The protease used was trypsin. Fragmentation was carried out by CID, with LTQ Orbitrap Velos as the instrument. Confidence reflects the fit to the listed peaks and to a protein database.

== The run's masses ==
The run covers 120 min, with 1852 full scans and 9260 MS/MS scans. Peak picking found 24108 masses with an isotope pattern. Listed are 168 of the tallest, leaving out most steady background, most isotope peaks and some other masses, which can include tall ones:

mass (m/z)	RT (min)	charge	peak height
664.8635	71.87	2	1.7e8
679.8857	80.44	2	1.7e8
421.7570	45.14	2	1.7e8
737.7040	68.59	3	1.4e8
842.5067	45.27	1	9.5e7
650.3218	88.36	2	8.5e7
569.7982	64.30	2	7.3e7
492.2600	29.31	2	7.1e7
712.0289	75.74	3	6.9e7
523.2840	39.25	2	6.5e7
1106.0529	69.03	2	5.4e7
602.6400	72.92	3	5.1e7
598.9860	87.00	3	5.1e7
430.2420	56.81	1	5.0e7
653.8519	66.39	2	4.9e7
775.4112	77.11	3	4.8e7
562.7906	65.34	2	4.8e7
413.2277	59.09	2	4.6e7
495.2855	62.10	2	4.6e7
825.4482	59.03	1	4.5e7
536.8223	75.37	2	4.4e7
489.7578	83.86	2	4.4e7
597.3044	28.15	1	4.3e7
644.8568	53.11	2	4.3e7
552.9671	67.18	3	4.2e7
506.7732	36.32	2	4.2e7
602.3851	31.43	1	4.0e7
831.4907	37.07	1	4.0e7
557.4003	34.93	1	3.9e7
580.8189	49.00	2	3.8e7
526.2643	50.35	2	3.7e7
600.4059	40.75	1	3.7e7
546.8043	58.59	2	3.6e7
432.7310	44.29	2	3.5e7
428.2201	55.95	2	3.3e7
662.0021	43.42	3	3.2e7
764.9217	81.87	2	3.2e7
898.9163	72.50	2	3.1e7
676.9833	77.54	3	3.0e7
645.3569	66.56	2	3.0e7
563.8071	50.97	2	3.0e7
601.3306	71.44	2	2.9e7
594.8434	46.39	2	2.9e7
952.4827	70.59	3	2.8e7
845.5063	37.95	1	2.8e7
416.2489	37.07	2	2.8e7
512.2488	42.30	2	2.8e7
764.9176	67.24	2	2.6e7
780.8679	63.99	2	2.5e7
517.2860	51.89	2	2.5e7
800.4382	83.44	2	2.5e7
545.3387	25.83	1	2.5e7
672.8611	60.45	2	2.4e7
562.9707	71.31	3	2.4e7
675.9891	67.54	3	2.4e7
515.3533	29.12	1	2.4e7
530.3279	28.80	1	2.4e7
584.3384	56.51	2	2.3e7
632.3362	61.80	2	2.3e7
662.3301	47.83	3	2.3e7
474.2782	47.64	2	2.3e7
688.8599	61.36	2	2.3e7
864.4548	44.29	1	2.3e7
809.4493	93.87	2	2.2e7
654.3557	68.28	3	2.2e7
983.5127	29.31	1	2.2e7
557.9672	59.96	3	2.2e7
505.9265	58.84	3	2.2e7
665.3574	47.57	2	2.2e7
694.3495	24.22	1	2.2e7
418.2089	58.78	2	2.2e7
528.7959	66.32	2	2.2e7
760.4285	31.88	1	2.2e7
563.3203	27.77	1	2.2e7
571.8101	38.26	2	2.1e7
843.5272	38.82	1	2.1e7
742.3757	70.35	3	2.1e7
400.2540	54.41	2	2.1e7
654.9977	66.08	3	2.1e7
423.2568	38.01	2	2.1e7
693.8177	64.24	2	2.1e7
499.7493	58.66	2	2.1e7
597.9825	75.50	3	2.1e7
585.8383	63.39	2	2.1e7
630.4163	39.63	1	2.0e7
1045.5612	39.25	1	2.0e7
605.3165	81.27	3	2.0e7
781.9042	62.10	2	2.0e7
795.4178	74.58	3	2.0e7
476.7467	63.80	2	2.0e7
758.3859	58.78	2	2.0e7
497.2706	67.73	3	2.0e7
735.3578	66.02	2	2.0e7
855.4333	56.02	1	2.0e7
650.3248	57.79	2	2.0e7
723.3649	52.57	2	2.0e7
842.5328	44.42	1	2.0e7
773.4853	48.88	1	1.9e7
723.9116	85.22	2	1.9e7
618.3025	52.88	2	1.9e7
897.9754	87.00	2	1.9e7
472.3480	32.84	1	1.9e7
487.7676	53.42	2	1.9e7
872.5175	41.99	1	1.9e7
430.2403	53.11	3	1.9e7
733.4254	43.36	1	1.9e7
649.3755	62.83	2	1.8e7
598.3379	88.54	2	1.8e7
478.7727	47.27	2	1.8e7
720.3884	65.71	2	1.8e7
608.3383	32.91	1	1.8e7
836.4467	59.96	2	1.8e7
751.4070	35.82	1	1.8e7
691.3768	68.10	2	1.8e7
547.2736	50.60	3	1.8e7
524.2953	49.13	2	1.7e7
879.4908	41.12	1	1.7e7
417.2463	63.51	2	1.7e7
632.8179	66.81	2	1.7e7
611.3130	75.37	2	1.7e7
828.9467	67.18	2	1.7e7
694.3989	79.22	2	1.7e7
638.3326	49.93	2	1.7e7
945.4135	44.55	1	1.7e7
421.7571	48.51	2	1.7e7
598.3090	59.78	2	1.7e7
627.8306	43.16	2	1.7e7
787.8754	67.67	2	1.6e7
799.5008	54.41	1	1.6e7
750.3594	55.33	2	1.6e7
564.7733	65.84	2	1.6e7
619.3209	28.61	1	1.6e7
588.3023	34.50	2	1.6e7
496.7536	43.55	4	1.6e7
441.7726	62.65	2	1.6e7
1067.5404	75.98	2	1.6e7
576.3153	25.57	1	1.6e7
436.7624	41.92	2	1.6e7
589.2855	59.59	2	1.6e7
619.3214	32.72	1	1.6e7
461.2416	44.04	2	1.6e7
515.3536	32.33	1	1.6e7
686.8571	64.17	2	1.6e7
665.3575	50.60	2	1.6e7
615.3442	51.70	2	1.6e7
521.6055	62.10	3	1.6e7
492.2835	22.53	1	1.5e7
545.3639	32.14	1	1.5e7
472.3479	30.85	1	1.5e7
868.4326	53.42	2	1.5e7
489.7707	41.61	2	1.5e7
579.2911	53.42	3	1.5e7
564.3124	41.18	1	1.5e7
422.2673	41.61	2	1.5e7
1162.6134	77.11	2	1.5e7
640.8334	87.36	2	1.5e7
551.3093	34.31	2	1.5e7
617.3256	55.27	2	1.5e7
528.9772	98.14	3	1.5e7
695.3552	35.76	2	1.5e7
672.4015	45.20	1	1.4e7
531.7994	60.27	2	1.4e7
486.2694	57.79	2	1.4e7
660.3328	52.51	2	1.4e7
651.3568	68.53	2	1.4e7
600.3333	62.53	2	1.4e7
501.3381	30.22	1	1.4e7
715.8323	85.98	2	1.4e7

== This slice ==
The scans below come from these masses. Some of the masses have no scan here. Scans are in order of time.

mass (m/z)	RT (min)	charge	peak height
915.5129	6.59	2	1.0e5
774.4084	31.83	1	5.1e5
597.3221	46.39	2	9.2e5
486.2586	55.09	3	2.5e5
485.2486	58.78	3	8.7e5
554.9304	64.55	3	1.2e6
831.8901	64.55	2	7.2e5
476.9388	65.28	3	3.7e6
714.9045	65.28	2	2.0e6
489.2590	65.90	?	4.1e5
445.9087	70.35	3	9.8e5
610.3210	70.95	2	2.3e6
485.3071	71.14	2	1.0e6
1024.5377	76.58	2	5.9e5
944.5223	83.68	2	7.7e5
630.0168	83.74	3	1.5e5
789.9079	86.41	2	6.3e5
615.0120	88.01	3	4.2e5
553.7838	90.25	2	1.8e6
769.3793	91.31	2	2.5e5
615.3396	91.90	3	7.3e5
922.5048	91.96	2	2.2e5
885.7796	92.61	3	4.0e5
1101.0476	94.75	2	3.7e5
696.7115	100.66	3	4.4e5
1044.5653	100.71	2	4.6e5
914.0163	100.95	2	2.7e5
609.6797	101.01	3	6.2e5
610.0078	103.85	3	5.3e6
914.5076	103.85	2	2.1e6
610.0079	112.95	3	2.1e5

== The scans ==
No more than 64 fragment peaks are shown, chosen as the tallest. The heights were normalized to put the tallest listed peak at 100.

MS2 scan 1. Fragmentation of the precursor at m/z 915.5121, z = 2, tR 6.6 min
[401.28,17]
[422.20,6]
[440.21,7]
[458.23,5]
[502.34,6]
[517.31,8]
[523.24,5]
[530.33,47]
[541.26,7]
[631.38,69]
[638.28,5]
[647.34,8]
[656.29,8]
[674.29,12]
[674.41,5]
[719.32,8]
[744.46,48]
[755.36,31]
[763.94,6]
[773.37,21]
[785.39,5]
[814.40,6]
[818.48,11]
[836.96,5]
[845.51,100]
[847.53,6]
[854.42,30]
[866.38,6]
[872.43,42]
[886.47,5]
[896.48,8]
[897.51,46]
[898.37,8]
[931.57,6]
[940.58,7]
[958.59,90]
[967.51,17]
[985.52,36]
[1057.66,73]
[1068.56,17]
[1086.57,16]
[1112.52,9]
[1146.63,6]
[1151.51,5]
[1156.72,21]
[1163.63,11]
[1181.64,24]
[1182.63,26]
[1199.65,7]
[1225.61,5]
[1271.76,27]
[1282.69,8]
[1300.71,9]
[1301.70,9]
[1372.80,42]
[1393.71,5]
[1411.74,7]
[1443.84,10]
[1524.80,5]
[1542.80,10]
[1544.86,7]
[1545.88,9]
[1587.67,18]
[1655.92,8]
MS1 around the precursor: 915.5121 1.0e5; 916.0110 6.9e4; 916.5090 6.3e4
Annotation: {"401.28": "y3 +LLR", "530.33": "y4 +E", "631.38": "y5 +T", "744.46": "y6 +L", "845.51": "y7 +T", "958.59": "y8 +L", "1057.66": "y9 +V", "1156.72": "y10 +V", "1271.76": "y11 +D", "1372.80": "y12 +T", "1443.84": "y13 +A", "458.23": "b5", "674.29": "b7 +TD", "773.37": "b8 +V", "872.43": "b9 +V", "985.52": "b10 +L", "1086.57": "b11 +T", "1199.65": "b12 +L", "1655.92": "b16", "940.58": "y8-H2O", "763.94": "y14-H2O++", "440.21": "b5-H2O", "541.26": "b6-H2O", "656.29": "b7-H2O", "755.36": "b8-H2O", "854.42": "b9-H2O", "967.51": "b10-H2O", "1068.56": "b11-H2O", "1181.64": "b12-H2O", "1282.69": "b13-H2O", "1411.74": "b14-H2O", "1524.80": "b15-H2O"}
Best candidate: EGVTATDVVLTLTELLR (very high, 99%)

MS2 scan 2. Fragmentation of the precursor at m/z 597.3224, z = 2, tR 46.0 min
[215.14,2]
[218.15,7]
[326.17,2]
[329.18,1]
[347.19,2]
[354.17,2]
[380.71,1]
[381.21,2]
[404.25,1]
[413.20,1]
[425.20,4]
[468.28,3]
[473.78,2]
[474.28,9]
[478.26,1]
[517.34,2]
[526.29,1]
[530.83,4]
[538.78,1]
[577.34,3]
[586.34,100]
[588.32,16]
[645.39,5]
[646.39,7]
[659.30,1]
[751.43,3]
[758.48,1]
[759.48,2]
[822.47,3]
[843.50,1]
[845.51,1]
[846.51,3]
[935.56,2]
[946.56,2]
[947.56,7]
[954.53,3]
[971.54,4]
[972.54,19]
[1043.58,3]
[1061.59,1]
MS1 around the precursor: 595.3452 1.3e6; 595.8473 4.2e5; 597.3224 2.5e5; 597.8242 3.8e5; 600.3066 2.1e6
Annotation: {"404.25": "y3 +KEK", "517.34": "y4 +L", "751.43": "y6 +YA", "822.47": "y7 +A", "935.56": "y8 +I", "468.28": "y8++", "354.17": "b3-H2O", "425.20": "b4-H2O", "659.30": "b6-H2O", "588.32": "p-H2O++"}
Best candidate: EEIAYALKEK (very high, 99%)

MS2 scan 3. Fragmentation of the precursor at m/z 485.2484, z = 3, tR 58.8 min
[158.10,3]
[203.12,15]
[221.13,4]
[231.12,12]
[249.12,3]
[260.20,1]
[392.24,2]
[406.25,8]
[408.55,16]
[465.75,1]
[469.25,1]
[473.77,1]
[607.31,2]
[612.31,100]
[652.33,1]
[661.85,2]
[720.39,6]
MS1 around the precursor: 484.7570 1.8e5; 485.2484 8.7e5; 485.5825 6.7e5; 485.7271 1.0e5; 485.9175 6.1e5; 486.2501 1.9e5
Annotation: {"612.31": "y11++", "408.55": "y11+++", "661.85": "y12++ +V", "231.12": "b2 +MV", "203.12": "a2"}
Best candidate: MVPLTDVDLEHGK (low, 55%)

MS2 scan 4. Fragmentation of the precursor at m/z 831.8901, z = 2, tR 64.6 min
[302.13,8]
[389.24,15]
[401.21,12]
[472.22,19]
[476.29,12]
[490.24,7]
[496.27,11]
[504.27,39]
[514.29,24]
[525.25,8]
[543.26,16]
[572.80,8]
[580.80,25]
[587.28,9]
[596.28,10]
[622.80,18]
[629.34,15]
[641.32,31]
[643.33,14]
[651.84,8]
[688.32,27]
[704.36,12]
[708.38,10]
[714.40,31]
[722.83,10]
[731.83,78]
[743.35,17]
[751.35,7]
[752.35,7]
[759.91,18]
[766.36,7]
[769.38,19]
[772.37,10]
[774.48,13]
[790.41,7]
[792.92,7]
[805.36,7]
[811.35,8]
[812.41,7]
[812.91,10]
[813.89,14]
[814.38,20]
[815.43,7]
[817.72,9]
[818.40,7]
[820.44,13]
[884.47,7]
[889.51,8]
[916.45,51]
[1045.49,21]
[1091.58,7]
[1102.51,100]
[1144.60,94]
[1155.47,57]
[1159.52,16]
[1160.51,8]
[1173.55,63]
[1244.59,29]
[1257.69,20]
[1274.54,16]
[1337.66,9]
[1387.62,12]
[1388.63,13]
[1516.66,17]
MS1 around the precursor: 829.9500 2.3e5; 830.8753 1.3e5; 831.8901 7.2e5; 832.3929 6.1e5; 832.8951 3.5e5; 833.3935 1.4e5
Annotation: {"389.24": "y3 +LEK", "641.32": "y5 +HD", "769.38": "y6 +Q", "916.45": "y7 +F", "1045.49": "y8 +Q(+0.98)", "1102.51": "y9 +G", "1173.55": "y10 +A", "587.28": "y10++", "1244.59": "y11 +A", "622.80": "y11++", "688.32": "y12++ +M", "731.83": "y13++ +S", "490.24": "b5", "1159.52": "b11", "1274.54": "b12 +D", "1387.62": "b13 +L", "1516.66": "b14 +E", "722.83": "y13-H2O++", "472.22": "b5-H2O", "543.26": "b6-H2O", "1388.63": "b13 M+1"}
Best candidate: SLSMAAGQ(+0.98)FQHDLEK (very high, 99%)

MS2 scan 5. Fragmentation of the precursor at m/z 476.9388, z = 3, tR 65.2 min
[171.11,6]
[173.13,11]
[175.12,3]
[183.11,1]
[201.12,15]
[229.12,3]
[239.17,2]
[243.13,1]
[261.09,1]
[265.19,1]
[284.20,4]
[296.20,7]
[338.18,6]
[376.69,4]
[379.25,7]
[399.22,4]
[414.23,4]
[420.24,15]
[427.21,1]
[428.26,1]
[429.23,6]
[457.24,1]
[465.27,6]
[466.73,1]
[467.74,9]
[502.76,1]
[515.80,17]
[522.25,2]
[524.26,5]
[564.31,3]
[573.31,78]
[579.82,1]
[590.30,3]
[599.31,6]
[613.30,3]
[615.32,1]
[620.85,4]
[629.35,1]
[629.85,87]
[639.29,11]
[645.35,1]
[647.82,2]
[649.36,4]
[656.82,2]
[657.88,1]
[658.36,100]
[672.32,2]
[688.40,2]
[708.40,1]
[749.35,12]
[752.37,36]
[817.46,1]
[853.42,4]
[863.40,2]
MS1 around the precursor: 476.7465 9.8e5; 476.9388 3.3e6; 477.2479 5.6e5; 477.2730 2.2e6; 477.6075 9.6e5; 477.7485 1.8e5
Annotation: {"265.19": "y4++", "379.25": "y6++ +VE", "465.27": "y8++ +GD", "515.80": "y9++ +T", "573.31": "y10++ +D", "629.85": "y11++ +I", "420.24": "y11+++", "658.36": "y12++ +G", "171.11": "b2 +LG", "284.20": "b3 +I", "399.22": "b4 +D", "672.32": "b7 +TGD", "564.31": "y10-H2O++", "620.85": "y11-H2O++", "649.36": "y12-H2O++", "201.12": "internal ID-CO", "229.12": "internal ID", "243.13": "internal EL"}
Best candidate: LGIDTGDVELLRK (very high, 99%)

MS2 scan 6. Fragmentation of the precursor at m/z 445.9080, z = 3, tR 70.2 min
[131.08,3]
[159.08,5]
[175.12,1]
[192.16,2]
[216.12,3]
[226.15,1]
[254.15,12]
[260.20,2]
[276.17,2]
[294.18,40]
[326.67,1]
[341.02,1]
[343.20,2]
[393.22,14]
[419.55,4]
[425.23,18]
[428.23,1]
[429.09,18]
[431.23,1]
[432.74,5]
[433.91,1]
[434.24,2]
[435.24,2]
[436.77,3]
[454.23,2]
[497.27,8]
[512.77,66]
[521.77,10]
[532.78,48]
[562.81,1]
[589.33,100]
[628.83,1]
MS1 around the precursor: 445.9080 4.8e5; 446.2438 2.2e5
Annotation: {"294.18": "y2 +FK", "326.67": "y5++ +DKD", "432.74": "y7++ +VL", "497.27": "y8++ +E", "532.78": "y9++ +A", "589.33": "y10++ +L", "393.22": "y10+++", "159.08": "b2 +GT", "343.20": "b4 +LA", "521.77": "b10++", "276.17": "y2-H2O", "254.15": "b3-H2O", "454.23": "b5-H2O", "512.77": "b10-H2O++", "131.08": "a2"}
Best candidate: GTLAEVLDKDFK (very high, 99%)

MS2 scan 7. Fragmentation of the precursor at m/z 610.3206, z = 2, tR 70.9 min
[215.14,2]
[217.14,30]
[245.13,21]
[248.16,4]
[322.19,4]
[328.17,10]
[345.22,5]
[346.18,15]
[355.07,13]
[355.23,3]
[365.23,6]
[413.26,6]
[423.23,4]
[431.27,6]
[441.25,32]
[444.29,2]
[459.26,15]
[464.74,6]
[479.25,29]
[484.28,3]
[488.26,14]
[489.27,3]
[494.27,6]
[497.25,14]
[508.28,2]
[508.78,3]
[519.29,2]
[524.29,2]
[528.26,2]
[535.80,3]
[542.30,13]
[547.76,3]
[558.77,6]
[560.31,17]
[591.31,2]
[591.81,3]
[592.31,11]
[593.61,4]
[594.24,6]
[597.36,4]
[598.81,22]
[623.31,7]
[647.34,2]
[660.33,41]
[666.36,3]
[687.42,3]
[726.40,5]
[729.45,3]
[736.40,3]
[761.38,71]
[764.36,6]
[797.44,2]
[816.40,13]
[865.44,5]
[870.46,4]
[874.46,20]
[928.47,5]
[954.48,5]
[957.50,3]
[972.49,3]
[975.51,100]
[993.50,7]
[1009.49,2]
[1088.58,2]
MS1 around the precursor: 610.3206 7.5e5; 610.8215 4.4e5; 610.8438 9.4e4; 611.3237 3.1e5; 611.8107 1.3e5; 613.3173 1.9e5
Annotation: {"248.16": "y2 +TK", "660.33": "y5 +PWE", "761.38": "y6 +T", "874.46": "y7 +I", "975.51": "y8 +T", "488.26": "y8++", "1088.58": "y9 +I", "245.13": "b2 +MI", "346.18": "b3 +T", "459.26": "b4 +I", "560.31": "b5 +T", "972.49": "b8 +PWE", "957.50": "y8-H2O", "479.25": "y8-H2O++", "535.80": "y9-H2O++", "328.17": "b3-H2O", "441.25": "b4-H2O", "542.30": "b5-H2O", "954.48": "b8-H2O", "217.14": "a2", "431.27": "a4", "215.14": "internal IT"}
Best candidate: MITITPWETK (very high, 99%)

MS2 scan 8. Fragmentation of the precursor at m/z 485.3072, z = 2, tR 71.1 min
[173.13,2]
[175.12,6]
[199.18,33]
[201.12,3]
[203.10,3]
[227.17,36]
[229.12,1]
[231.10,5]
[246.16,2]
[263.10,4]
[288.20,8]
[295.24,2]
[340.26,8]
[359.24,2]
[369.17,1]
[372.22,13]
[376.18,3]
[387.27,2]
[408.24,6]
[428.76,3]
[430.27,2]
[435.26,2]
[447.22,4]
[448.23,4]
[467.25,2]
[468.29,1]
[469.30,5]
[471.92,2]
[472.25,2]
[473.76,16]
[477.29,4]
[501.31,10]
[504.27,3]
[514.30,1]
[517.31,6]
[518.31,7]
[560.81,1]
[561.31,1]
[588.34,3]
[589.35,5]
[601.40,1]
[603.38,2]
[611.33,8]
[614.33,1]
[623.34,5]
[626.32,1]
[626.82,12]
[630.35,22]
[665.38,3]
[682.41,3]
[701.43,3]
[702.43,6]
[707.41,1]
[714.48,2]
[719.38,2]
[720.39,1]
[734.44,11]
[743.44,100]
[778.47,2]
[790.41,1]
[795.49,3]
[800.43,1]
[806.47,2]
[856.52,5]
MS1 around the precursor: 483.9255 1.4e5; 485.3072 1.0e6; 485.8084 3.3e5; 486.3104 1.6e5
Annotation: {"175.12": "y1 +R", "288.20": "y2 +L", "387.27": "y3 +V", "501.31": "y4 +N", "630.35": "y5 +E", "743.44": "y6 +L", "372.22": "y6++", "856.52": "y7 +L", "428.76": "y7++", "227.17": "b2 +IL", "340.26": "b3 +L", "469.30": "b4 +E", "682.41": "b6 +NV", "795.49": "b7 +L", "665.38": "b6-NH3", "778.47": "b7-NH3", "199.18": "a2"}
Best candidate: ILLENVLR (very high, 99%)

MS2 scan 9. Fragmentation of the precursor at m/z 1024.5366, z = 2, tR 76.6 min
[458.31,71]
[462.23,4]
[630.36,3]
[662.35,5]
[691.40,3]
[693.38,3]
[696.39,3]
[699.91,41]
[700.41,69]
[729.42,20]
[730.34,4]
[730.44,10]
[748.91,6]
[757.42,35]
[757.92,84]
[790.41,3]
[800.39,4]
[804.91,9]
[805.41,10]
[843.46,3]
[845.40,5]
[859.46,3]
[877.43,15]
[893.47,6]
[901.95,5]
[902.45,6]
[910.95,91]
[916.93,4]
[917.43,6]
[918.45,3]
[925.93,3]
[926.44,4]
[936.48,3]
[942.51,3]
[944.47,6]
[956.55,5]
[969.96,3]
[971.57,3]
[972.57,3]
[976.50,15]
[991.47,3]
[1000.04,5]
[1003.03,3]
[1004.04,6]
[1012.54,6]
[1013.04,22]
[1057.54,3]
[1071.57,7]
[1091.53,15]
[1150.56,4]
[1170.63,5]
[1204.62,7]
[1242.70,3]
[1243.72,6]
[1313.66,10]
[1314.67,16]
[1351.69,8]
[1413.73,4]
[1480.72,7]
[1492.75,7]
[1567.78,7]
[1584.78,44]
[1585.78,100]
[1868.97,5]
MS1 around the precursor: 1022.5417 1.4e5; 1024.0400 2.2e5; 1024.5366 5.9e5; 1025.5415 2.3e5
Annotation: {"462.23": "y4", "662.35": "y6 +SI", "790.41": "y7 +Q", "877.43": "y8 +S", "976.50": "y9 +V", "1091.53": "y10 +D", "1204.62": "y11 +I", "1351.69": "y12 +F", "1480.72": "y13 +E", "804.91": "y14++ +K", "910.95": "y16++ +PD", "696.39": "b6", "843.46": "b7 +F", "956.55": "b8 +I", "1071.57": "b9 +D", "1170.63": "b10 +V", "693.38": "b12++ +SQ", "893.47": "b16++", "901.95": "y16-H2O++", "902.45": "y16-NH3++", "805.41": "y14++ M+1"}
Best candidate: IIPDKEFIDVSQSIAESR with an M+1 precursor (high, 90%)

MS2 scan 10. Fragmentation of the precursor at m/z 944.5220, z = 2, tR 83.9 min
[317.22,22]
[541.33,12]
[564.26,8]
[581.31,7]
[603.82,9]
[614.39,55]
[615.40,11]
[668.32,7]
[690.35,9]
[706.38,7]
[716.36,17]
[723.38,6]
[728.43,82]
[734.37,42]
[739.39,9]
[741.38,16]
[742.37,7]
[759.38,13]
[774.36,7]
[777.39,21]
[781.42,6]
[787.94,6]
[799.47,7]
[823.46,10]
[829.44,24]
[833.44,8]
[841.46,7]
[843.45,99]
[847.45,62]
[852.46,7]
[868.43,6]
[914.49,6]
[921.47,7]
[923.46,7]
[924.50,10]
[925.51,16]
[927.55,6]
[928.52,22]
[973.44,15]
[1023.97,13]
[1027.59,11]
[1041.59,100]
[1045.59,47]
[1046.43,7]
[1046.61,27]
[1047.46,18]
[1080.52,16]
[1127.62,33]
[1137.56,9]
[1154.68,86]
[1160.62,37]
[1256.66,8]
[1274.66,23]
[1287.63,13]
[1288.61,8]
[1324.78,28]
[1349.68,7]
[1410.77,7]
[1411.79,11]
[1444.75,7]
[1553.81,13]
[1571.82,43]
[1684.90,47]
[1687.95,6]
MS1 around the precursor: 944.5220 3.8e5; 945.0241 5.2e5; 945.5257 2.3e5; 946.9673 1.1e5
Annotation: {"317.22": "y3 +IGK", "614.39": "y6 +PSI", "728.43": "y7 +N", "843.45": "y8 +D", "1041.59": "y10 +VV", "1154.68": "y11 +I", "1324.78": "y13 +GI", "787.94": "y15++ +SY", "852.46": "y16++ +E", "564.26": "b5", "734.37": "b7 +GI", "847.45": "b8 +I", "1045.59": "b10 +VV", "1160.62": "b11 +D", "1274.66": "b12 +N", "1571.82": "b15 +PSI", "1684.90": "b16 +I", "924.50": "y9-H2O", "716.36": "b7-H2O", "829.44": "b8-H2O", "928.52": "b9-H2O", "1027.59": "b10-H2O", "1256.66": "b12-H2O", "1553.81": "b15-H2O", "706.38": "a7"}
Best candidate: ALESYGIIVVDNPSIIGK (very high, 99%)

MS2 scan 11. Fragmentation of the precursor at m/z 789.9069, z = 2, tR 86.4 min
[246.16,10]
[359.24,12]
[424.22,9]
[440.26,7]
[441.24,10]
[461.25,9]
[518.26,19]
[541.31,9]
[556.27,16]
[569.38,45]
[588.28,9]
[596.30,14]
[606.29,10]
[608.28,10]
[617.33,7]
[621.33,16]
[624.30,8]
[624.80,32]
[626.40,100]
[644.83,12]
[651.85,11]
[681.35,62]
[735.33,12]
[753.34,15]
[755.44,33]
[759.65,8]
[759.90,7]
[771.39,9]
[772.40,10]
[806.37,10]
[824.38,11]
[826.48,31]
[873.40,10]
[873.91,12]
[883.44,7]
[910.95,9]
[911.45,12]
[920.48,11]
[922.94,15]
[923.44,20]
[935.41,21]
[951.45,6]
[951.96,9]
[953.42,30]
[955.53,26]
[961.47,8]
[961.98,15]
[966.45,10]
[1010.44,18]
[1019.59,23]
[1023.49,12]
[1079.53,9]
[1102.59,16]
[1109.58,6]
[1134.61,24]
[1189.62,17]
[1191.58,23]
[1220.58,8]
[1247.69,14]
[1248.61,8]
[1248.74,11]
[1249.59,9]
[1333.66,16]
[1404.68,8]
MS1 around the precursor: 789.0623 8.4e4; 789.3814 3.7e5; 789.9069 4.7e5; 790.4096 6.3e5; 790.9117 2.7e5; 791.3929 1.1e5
Annotation: {"246.16": "y2 +AR", "359.24": "y3 +L", "569.38": "y5 +PL", "626.40": "y6 +G", "755.44": "y7 +E", "826.48": "y8 +A", "955.53": "y9 +E", "1102.59": "y10 +F", "1189.62": "y11 +S", "651.85": "y12++ +L", "624.30": "b5", "753.34": "b6 +E", "824.38": "b7 +A", "953.42": "b8 +E", "1010.44": "b9 +G", "1220.58": "b11 +PL", "1333.66": "b12 +L", "606.29": "b5-H2O", "735.33": "b6-H2O", "806.37": "b7-H2O", "935.41": "b8-H2O"}
Best candidate: Q(+0.98)FLSFEAEGPLLAR (very high, 98%)

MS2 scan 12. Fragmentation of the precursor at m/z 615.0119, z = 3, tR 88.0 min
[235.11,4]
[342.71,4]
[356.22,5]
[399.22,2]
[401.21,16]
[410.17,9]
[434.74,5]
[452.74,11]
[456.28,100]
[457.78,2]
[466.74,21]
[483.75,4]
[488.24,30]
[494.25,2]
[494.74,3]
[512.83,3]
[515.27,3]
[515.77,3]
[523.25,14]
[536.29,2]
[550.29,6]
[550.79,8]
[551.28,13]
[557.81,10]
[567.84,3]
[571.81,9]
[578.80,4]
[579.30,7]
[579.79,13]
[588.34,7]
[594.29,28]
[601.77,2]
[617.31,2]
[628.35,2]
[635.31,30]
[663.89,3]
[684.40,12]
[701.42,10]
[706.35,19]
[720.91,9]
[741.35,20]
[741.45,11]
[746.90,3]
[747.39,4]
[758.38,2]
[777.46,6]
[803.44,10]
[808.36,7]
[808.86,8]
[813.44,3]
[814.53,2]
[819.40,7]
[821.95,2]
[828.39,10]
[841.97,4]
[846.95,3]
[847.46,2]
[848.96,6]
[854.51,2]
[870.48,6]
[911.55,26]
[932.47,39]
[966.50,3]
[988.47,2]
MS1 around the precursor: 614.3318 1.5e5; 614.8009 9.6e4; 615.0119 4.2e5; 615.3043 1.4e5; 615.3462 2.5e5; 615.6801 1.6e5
Annotation: {"588.34": "y5", "701.42": "y6 +L", "911.55": "y8 +PI", "456.28": "y8++", "512.83": "y9++ +L", "821.95": "y14++", "932.47": "b8", "466.74": "b8++", "515.27": "b9++ +P", "571.81": "b10++ +I", "628.35": "b11++ +L", "813.44": "b14++ +EQI", "848.96": "b15++ +A", "356.22": "internal ILE", "515.77": "b9++ M+1"}
Best candidate: ISN(+0.98)M(+15.99)KDLLPILEQIAK (high, 95%)

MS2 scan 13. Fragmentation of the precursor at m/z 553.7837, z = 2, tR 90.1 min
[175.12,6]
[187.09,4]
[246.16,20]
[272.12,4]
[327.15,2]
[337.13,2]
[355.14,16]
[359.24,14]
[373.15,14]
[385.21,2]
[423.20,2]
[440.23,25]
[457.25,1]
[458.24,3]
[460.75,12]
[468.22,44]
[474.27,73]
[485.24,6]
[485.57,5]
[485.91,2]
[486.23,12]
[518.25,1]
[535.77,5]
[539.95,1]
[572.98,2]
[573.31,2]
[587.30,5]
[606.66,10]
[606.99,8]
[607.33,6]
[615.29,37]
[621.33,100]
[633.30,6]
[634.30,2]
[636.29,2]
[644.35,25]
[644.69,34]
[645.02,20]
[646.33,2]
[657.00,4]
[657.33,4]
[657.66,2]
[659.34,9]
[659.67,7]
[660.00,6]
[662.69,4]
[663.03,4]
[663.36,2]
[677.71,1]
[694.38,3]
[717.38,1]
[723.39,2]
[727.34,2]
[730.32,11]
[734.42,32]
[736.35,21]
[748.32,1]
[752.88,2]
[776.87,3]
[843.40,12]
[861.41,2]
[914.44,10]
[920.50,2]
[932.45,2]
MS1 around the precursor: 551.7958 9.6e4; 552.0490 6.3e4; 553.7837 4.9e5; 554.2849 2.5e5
Annotation: {"175.12": "y1 +R", "246.16": "y2 +A", "359.24": "y3 +L", "474.27": "y4 +D", "621.33": "y5 +F", "734.42": "y6 +L", "920.50": "y7 +W", "460.75": "y7++", "373.15": "b3 +EGW", "486.23": "b4 +L", "633.30": "b5 +F", "748.32": "b6 +D", "861.41": "b7 +L", "932.45": "b8 +A", "355.14": "b3-H2O", "468.22": "b4-H2O", "615.29": "b5-H2O", "730.32": "b6-H2O", "843.40": "b7-H2O", "914.44": "b8-H2O", "458.24": "a4"}
Best candidate: EGWLFDLAR (very high, 99%)

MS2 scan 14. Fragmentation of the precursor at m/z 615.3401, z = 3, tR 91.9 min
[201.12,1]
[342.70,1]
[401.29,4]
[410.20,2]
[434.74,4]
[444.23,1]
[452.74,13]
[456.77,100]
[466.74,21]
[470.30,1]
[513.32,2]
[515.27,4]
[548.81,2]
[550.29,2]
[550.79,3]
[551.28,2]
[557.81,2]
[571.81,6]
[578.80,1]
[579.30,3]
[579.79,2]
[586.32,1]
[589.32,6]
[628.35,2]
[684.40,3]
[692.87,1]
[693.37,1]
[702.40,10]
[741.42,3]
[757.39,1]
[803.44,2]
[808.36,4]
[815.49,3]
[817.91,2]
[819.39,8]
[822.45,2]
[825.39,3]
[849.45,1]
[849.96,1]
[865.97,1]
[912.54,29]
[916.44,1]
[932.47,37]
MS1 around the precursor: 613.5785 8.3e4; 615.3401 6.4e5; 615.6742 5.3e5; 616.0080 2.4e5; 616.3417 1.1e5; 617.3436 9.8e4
Relative to scan 12, this peptide measures about 0.98 Da heavier. Shared peaks include scan 12's b8, b8++, b9++, b10++ and b11++. Shifted by that mass, divided by the ion's charge: that scan's b15++ to 849.45, y5 to 589.32, y6 to 702.40, y8 to 912.54, y8++ to 456.77.
Annotation: {"589.32": "y5", "702.40": "y6 +L", "815.49": "y7 +I", "912.54": "y8 +P", "456.77": "y8++", "513.32": "y9++ +L", "822.45": "y14++", "865.97": "y15++ +S", "201.12": "b2 +IS", "819.39": "b7", "410.20": "b7++", "932.47": "b8 +L", "466.74": "b8++", "515.27": "b9++ +P", "571.81": "b10++ +I", "628.35": "b11++ +L", "692.87": "b12++ +E", "757.39": "b13++ +Q(+0.98)", "849.45": "b15++ +IA", "470.30": "internal KDLL", "693.37": "b12++ M+1", "849.96": "b15++ M+1"}
Best candidate: ISN(+0.98)M(+15.99)KDLLPILEQ(+0.98)IAK (high, 95%)

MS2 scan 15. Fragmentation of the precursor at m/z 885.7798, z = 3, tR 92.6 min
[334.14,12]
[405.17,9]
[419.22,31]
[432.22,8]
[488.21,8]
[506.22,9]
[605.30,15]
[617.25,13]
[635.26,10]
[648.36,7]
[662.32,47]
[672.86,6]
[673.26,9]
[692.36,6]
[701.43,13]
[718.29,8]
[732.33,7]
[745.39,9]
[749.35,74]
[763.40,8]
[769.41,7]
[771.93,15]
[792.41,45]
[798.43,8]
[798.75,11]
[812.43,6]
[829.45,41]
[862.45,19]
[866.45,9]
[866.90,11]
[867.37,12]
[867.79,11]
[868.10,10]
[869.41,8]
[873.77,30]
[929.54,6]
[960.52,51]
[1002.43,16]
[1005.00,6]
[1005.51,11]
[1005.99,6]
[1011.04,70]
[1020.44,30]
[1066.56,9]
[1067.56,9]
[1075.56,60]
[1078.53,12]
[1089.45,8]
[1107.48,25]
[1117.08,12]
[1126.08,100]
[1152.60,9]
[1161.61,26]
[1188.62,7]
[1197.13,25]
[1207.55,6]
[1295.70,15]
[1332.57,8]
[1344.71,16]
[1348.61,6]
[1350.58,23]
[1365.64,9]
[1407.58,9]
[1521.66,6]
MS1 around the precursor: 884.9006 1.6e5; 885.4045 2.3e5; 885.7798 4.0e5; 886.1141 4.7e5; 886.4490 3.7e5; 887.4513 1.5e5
Annotation: {"701.43": "y6", "929.54": "y8 +ID", "771.93": "y14++", "829.45": "y15++ +D", "960.52": "y17++ +YV", "1011.04": "y18++ +T", "1075.56": "y19++ +E", "1126.08": "y20++ +T", "1161.61": "y21++ +A", "1197.13": "y22++ +A", "334.14": "b3 +FDA", "405.17": "b4 +A", "506.22": "b5 +T", "635.26": "b6 +E", "1066.56": "y19-H2O++", "1117.08": "y20-H2O++", "1152.60": "y21-H2O++", "1188.62": "y22-NH3++", "488.21": "b5-H2O", "617.25": "b6-H2O", "718.29": "b7-H2O"}
Best candidate: FDAATETYVDMIQAGIIDPTKVTR (high, 90%)

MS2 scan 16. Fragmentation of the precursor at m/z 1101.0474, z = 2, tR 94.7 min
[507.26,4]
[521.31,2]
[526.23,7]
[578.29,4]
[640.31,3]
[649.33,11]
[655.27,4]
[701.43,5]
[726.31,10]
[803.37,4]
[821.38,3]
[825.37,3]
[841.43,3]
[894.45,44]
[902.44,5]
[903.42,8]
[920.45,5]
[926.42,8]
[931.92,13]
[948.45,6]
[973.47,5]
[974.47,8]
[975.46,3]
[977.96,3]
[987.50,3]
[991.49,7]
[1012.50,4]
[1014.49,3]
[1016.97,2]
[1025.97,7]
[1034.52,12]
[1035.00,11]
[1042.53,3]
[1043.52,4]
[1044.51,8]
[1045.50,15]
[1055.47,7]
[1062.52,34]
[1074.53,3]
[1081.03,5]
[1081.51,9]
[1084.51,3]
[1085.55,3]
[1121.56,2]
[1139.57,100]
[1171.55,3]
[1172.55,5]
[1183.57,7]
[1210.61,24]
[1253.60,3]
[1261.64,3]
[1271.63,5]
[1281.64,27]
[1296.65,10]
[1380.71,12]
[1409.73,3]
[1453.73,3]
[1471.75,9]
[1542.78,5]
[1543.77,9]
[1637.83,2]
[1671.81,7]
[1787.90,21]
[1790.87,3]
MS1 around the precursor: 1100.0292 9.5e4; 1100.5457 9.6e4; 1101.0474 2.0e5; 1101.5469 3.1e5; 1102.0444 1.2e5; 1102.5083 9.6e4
Annotation: {"521.31": "y4", "1042.53": "y9", "1139.57": "y10 +P", "1210.61": "y11 +A", "1281.64": "y12 +A", "1380.71": "y13 +V", "1543.77": "y14 +Y", "1787.90": "y16 +PF", "894.45": "y16++", "821.38": "b7", "920.45": "b8 +V", "991.49": "b9 +A", "1062.52": "b10 +A", "1121.56": "y10-H2O", "640.31": "b6-H2O", "803.37": "b7-H2O", "902.44": "b8-H2O", "903.42": "b8-NH3", "973.47": "b9-H2O", "974.47": "b9-NH3", "1044.51": "b10-H2O", "1045.50": "b10-NH3", "578.29": "internal PFYVA", "649.33": "internal PFYVAA"}
Best candidate: ENGIPFYVAAPGTTFDFNLK (high, 90%)

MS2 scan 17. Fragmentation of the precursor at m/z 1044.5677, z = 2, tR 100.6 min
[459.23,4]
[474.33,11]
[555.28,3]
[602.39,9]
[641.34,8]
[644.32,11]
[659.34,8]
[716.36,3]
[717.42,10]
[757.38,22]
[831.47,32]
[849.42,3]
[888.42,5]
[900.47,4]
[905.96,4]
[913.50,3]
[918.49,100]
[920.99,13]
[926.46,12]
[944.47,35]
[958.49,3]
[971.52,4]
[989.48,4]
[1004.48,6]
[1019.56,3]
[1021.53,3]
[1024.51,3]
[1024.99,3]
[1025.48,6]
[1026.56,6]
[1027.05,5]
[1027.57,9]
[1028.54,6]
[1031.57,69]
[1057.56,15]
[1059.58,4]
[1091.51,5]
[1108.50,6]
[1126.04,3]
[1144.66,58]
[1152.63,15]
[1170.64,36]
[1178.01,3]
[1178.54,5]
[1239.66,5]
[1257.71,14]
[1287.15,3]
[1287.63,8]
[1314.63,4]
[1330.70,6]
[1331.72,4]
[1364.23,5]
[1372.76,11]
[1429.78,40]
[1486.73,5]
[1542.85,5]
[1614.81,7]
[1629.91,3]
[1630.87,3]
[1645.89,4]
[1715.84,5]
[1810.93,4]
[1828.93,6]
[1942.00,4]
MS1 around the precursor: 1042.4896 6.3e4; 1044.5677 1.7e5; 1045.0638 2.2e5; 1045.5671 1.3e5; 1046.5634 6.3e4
Annotation: {"474.33": "y4", "602.39": "y6 +GA", "717.42": "y7 +D", "831.47": "y8 +N", "918.49": "y9 +S", "1031.57": "y10 +I", "1144.66": "y11 +I", "1372.76": "y13 +DI", "1429.78": "y14 +G", "1629.91": "y16 +SI", "459.23": "b4", "659.34": "b6 +SI", "716.36": "b7 +G", "944.47": "b9 +DI", "1057.56": "b10 +I", "1170.64": "b11 +I", "1486.73": "b14 +SND", "1614.81": "b16 +GA", "1715.84": "b17 +T", "1828.93": "b18 +I", "1942.00": "b19 +L", "900.47": "y9-H2O", "913.50": "y18-H2O++", "641.34": "b6-H2O", "926.46": "b9-H2O", "1152.63": "b11-H2O", "1239.66": "b12-H2O", "1810.93": "b18-H2O"}
Best candidate: MLVDSIGDIIISNDGATILK (very high, 99%)

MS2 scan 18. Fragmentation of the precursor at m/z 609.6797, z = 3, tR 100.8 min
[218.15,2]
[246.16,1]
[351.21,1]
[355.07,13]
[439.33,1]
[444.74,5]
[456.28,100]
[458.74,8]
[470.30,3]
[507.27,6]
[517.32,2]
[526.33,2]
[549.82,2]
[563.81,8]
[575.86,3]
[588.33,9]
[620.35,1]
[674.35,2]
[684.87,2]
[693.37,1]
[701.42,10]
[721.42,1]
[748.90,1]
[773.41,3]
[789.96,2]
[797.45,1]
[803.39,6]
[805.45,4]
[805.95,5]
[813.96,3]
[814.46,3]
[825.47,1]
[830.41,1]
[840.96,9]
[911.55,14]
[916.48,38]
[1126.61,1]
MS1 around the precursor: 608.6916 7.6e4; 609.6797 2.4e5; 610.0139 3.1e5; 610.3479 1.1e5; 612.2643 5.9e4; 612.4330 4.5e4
Compared with scan 12, this peptide measures about 16.00 Da lighter. Recurring here: scan 12's y5, y6, y8 and y8++. Moved by the same mass, divided by the ion's charge: that scan's b8 to 916.48, b8++ to 458.74, b9++ to 507.27, b10++ to 563.81, b11++ to 620.35.
Annotation: {"218.15": "y2 +AK", "588.33": "y5 +EQI", "701.42": "y6 +L", "351.21": "y6++", "911.55": "y8 +PI", "456.28": "y8++", "813.96": "y14++", "803.39": "b7", "916.48": "b8 +L", "458.74": "b8++", "507.27": "b9++ +P", "1126.61": "b10 +I", "563.81": "b10++", "620.35": "b11++ +L", "684.87": "b12++ +E", "748.90": "b13++ +Q", "805.45": "b14++ +I", "840.96": "b15++ +A", "470.30": "internal KDLL", "814.46": "y14++ M+1"}
Best candidate: ISN(+0.98)MKDLLPILEQIAK (high, 90%)

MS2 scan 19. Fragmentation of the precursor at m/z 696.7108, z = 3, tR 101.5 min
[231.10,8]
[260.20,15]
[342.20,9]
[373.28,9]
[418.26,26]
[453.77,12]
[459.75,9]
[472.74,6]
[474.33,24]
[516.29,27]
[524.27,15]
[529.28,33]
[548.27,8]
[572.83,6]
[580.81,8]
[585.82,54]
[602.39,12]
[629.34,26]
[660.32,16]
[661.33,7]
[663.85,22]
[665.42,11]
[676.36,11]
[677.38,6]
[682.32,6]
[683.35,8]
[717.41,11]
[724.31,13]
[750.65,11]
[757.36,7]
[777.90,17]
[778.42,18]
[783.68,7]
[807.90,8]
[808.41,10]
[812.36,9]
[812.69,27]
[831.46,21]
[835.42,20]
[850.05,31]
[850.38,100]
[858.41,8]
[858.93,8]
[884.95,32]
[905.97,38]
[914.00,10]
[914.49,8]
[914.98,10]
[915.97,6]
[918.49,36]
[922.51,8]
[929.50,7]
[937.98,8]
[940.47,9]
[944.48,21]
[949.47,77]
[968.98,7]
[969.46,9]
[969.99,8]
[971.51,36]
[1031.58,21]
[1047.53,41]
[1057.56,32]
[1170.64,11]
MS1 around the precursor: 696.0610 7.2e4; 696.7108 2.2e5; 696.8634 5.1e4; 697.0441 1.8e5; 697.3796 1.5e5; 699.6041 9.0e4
Same neutral mass as scan 17, at another charge. Recurring here: scan 17's b10, b11, y4, y6, y7, y8, y9 and y10.
Annotation: {"260.20": "y2 +LK", "373.28": "y3 +I", "474.33": "y4 +T", "602.39": "y6 +GA", "717.41": "y7 +D", "831.46": "y8 +N", "918.49": "y9 +S", "459.75": "y9++", "1031.58": "y10 +I", "516.29": "y10++", "572.83": "y11++ +I", "922.51": "y18++", "944.48": "b9", "1057.56": "b10 +I", "1170.64": "b11 +I", "914.00": "y18-NH3++", "342.20": "internal DII"}
Best candidate: MLVDSIGDIIISNDGATILK (very high, 99%)

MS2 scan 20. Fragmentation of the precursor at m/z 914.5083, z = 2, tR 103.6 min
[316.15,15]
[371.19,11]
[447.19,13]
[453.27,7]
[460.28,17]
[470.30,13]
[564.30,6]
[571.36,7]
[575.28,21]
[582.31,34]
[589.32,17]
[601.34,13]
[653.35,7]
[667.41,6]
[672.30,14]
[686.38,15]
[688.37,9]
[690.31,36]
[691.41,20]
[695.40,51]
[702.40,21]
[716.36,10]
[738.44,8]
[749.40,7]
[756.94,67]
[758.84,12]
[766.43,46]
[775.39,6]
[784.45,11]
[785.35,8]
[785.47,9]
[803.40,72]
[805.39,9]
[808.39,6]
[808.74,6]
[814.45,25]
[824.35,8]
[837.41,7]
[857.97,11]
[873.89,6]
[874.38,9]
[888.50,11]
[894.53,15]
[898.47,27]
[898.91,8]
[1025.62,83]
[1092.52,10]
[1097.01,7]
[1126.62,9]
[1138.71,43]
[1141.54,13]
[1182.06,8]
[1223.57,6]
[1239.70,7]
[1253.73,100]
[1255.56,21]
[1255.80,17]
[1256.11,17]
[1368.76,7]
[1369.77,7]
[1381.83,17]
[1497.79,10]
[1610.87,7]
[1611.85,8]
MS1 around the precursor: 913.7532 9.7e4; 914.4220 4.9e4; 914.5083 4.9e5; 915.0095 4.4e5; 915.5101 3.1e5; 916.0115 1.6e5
Compared with scan 18, this peptide measures about 0.98 Da heavier. Recurring here: scan 18's b7 and b10. Shifted by that mass, divided by the ion's charge: scan 18's b13++ to 749.40, y5 to 589.32, y6 to 702.40, y14++ to 814.45.
Annotation: {"460.28": "y4", "589.32": "y5 +E", "702.40": "y6 +L", "1025.62": "y9 +LPI", "1138.71": "y10 +L", "1253.73": "y11 +D", "1381.83": "y12 +K", "691.41": "y12++", "756.94": "y13++ +M", "814.45": "y14++ +N(+0.98)", "857.97": "y15++ +S", "316.15": "b3 +ISN(+0.98)", "447.19": "b4 +M", "575.28": "b5 +K", "690.31": "b6 +D", "803.40": "b7 +L", "1126.62": "b10 +LPI", "1239.70": "b11 +L", "1497.79": "b13 +EQ(+0.98)", "749.40": "b13++", "1610.87": "b14 +I", "894.53": "y8-H2O", "672.30": "b6-H2O", "898.47": "b8-H2O", "453.27": "internal PILE", "470.30": "internal KDLL", "582.31": "internal PILEQ(+0.98)", "695.40": "internal PILEQ(+0.98)I"}
Best candidate: ISN(+0.98)MKDLLPILEQ(+0.98)IAK (very high, 99%)

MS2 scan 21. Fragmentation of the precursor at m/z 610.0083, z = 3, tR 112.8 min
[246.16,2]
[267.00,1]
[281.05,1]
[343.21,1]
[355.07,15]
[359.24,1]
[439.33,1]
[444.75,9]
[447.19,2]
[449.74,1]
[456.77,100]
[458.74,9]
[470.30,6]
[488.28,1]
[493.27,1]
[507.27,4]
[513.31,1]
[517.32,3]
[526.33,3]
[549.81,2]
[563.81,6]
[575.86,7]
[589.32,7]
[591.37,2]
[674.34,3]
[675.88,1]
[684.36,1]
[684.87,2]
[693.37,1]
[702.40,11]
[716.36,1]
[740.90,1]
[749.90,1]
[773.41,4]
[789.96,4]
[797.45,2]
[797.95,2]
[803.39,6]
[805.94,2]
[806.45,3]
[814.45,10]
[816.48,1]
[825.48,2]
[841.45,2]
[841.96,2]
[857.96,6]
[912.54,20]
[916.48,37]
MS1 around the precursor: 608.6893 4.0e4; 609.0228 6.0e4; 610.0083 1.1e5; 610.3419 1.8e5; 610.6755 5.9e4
The same neutral mass as scan 20, at another charge, but 9 min later. The peaks in common include scan 20's b4, b7, y5, y6, y14++ and y15++.
Annotation: {"589.32": "y5", "702.40": "y6 +L", "912.54": "y8 +PI", "456.77": "y8++", "513.31": "y9++ +L", "814.45": "y14++", "857.96": "y15++ +S", "447.19": "b4", "803.39": "b7 +KDL", "916.48": "b8 +L", "458.74": "b8++", "507.27": "b9++ +P", "563.81": "b10++ +I", "684.87": "b12++ +LE", "805.94": "b14++ +Q(+0.98)I", "841.45": "b15++ +A", "449.74": "b8-H2O++", "470.30": "internal KDLL", "841.96": "b15++ M+1"}
Best candidate: ISN(+0.98)MKDLLPILEQ(+0.98)IAK (high, 95%)

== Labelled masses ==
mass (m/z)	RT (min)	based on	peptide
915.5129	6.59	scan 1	EGVTATDVVLTLTELLR
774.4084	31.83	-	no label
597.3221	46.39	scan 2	EEIAYALKEK
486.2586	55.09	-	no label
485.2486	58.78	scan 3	MVPLTDVDLEHGK (uncertain)
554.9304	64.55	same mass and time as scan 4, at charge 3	SLSMAAGQ(+0.98)FQHDLEK
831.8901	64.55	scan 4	SLSMAAGQ(+0.98)FQHDLEK
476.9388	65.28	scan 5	LGIDTGDVELLRK
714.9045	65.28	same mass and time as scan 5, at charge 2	LGIDTGDVELLRK
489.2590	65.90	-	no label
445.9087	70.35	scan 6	GTLAEVLDKDFK
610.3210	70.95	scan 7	MITITPWETK
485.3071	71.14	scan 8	ILLENVLR
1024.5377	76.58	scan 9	IIPDKEFIDVSQSIAESR with an M+1 precursor
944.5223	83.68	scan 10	ALESYGIIVVDNPSIIGK
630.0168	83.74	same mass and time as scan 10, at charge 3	ALESYGIIVVDNPSIIGK
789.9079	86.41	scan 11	Q(+0.98)FLSFEAEGPLLAR
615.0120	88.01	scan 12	ISN(+0.98)M(+15.99)KDLLPILEQIAK
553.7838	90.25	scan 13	EGWLFDLAR
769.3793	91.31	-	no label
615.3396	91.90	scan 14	ISN(+0.98)M(+15.99)KDLLPILEQ(+0.98)IAK
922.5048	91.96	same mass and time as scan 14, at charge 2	ISN(+0.98)M(+15.99)KDLLPILEQ(+0.98)IAK
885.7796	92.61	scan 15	FDAATETYVDMIQAGIIDPTKVTR
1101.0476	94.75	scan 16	ENGIPFYVAAPGTTFDFNLK
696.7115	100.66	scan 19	MLVDSIGDIIISNDGATILK
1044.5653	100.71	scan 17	MLVDSIGDIIISNDGATILK
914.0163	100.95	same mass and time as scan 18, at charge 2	ISN(+0.98)MKDLLPILEQIAK
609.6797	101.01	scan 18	ISN(+0.98)MKDLLPILEQIAK
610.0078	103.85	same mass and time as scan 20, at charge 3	ISN(+0.98)MKDLLPILEQ(+0.98)IAK
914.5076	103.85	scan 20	ISN(+0.98)MKDLLPILEQ(+0.98)IAK
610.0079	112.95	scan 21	ISN(+0.98)MKDLLPILEQ(+0.98)IAK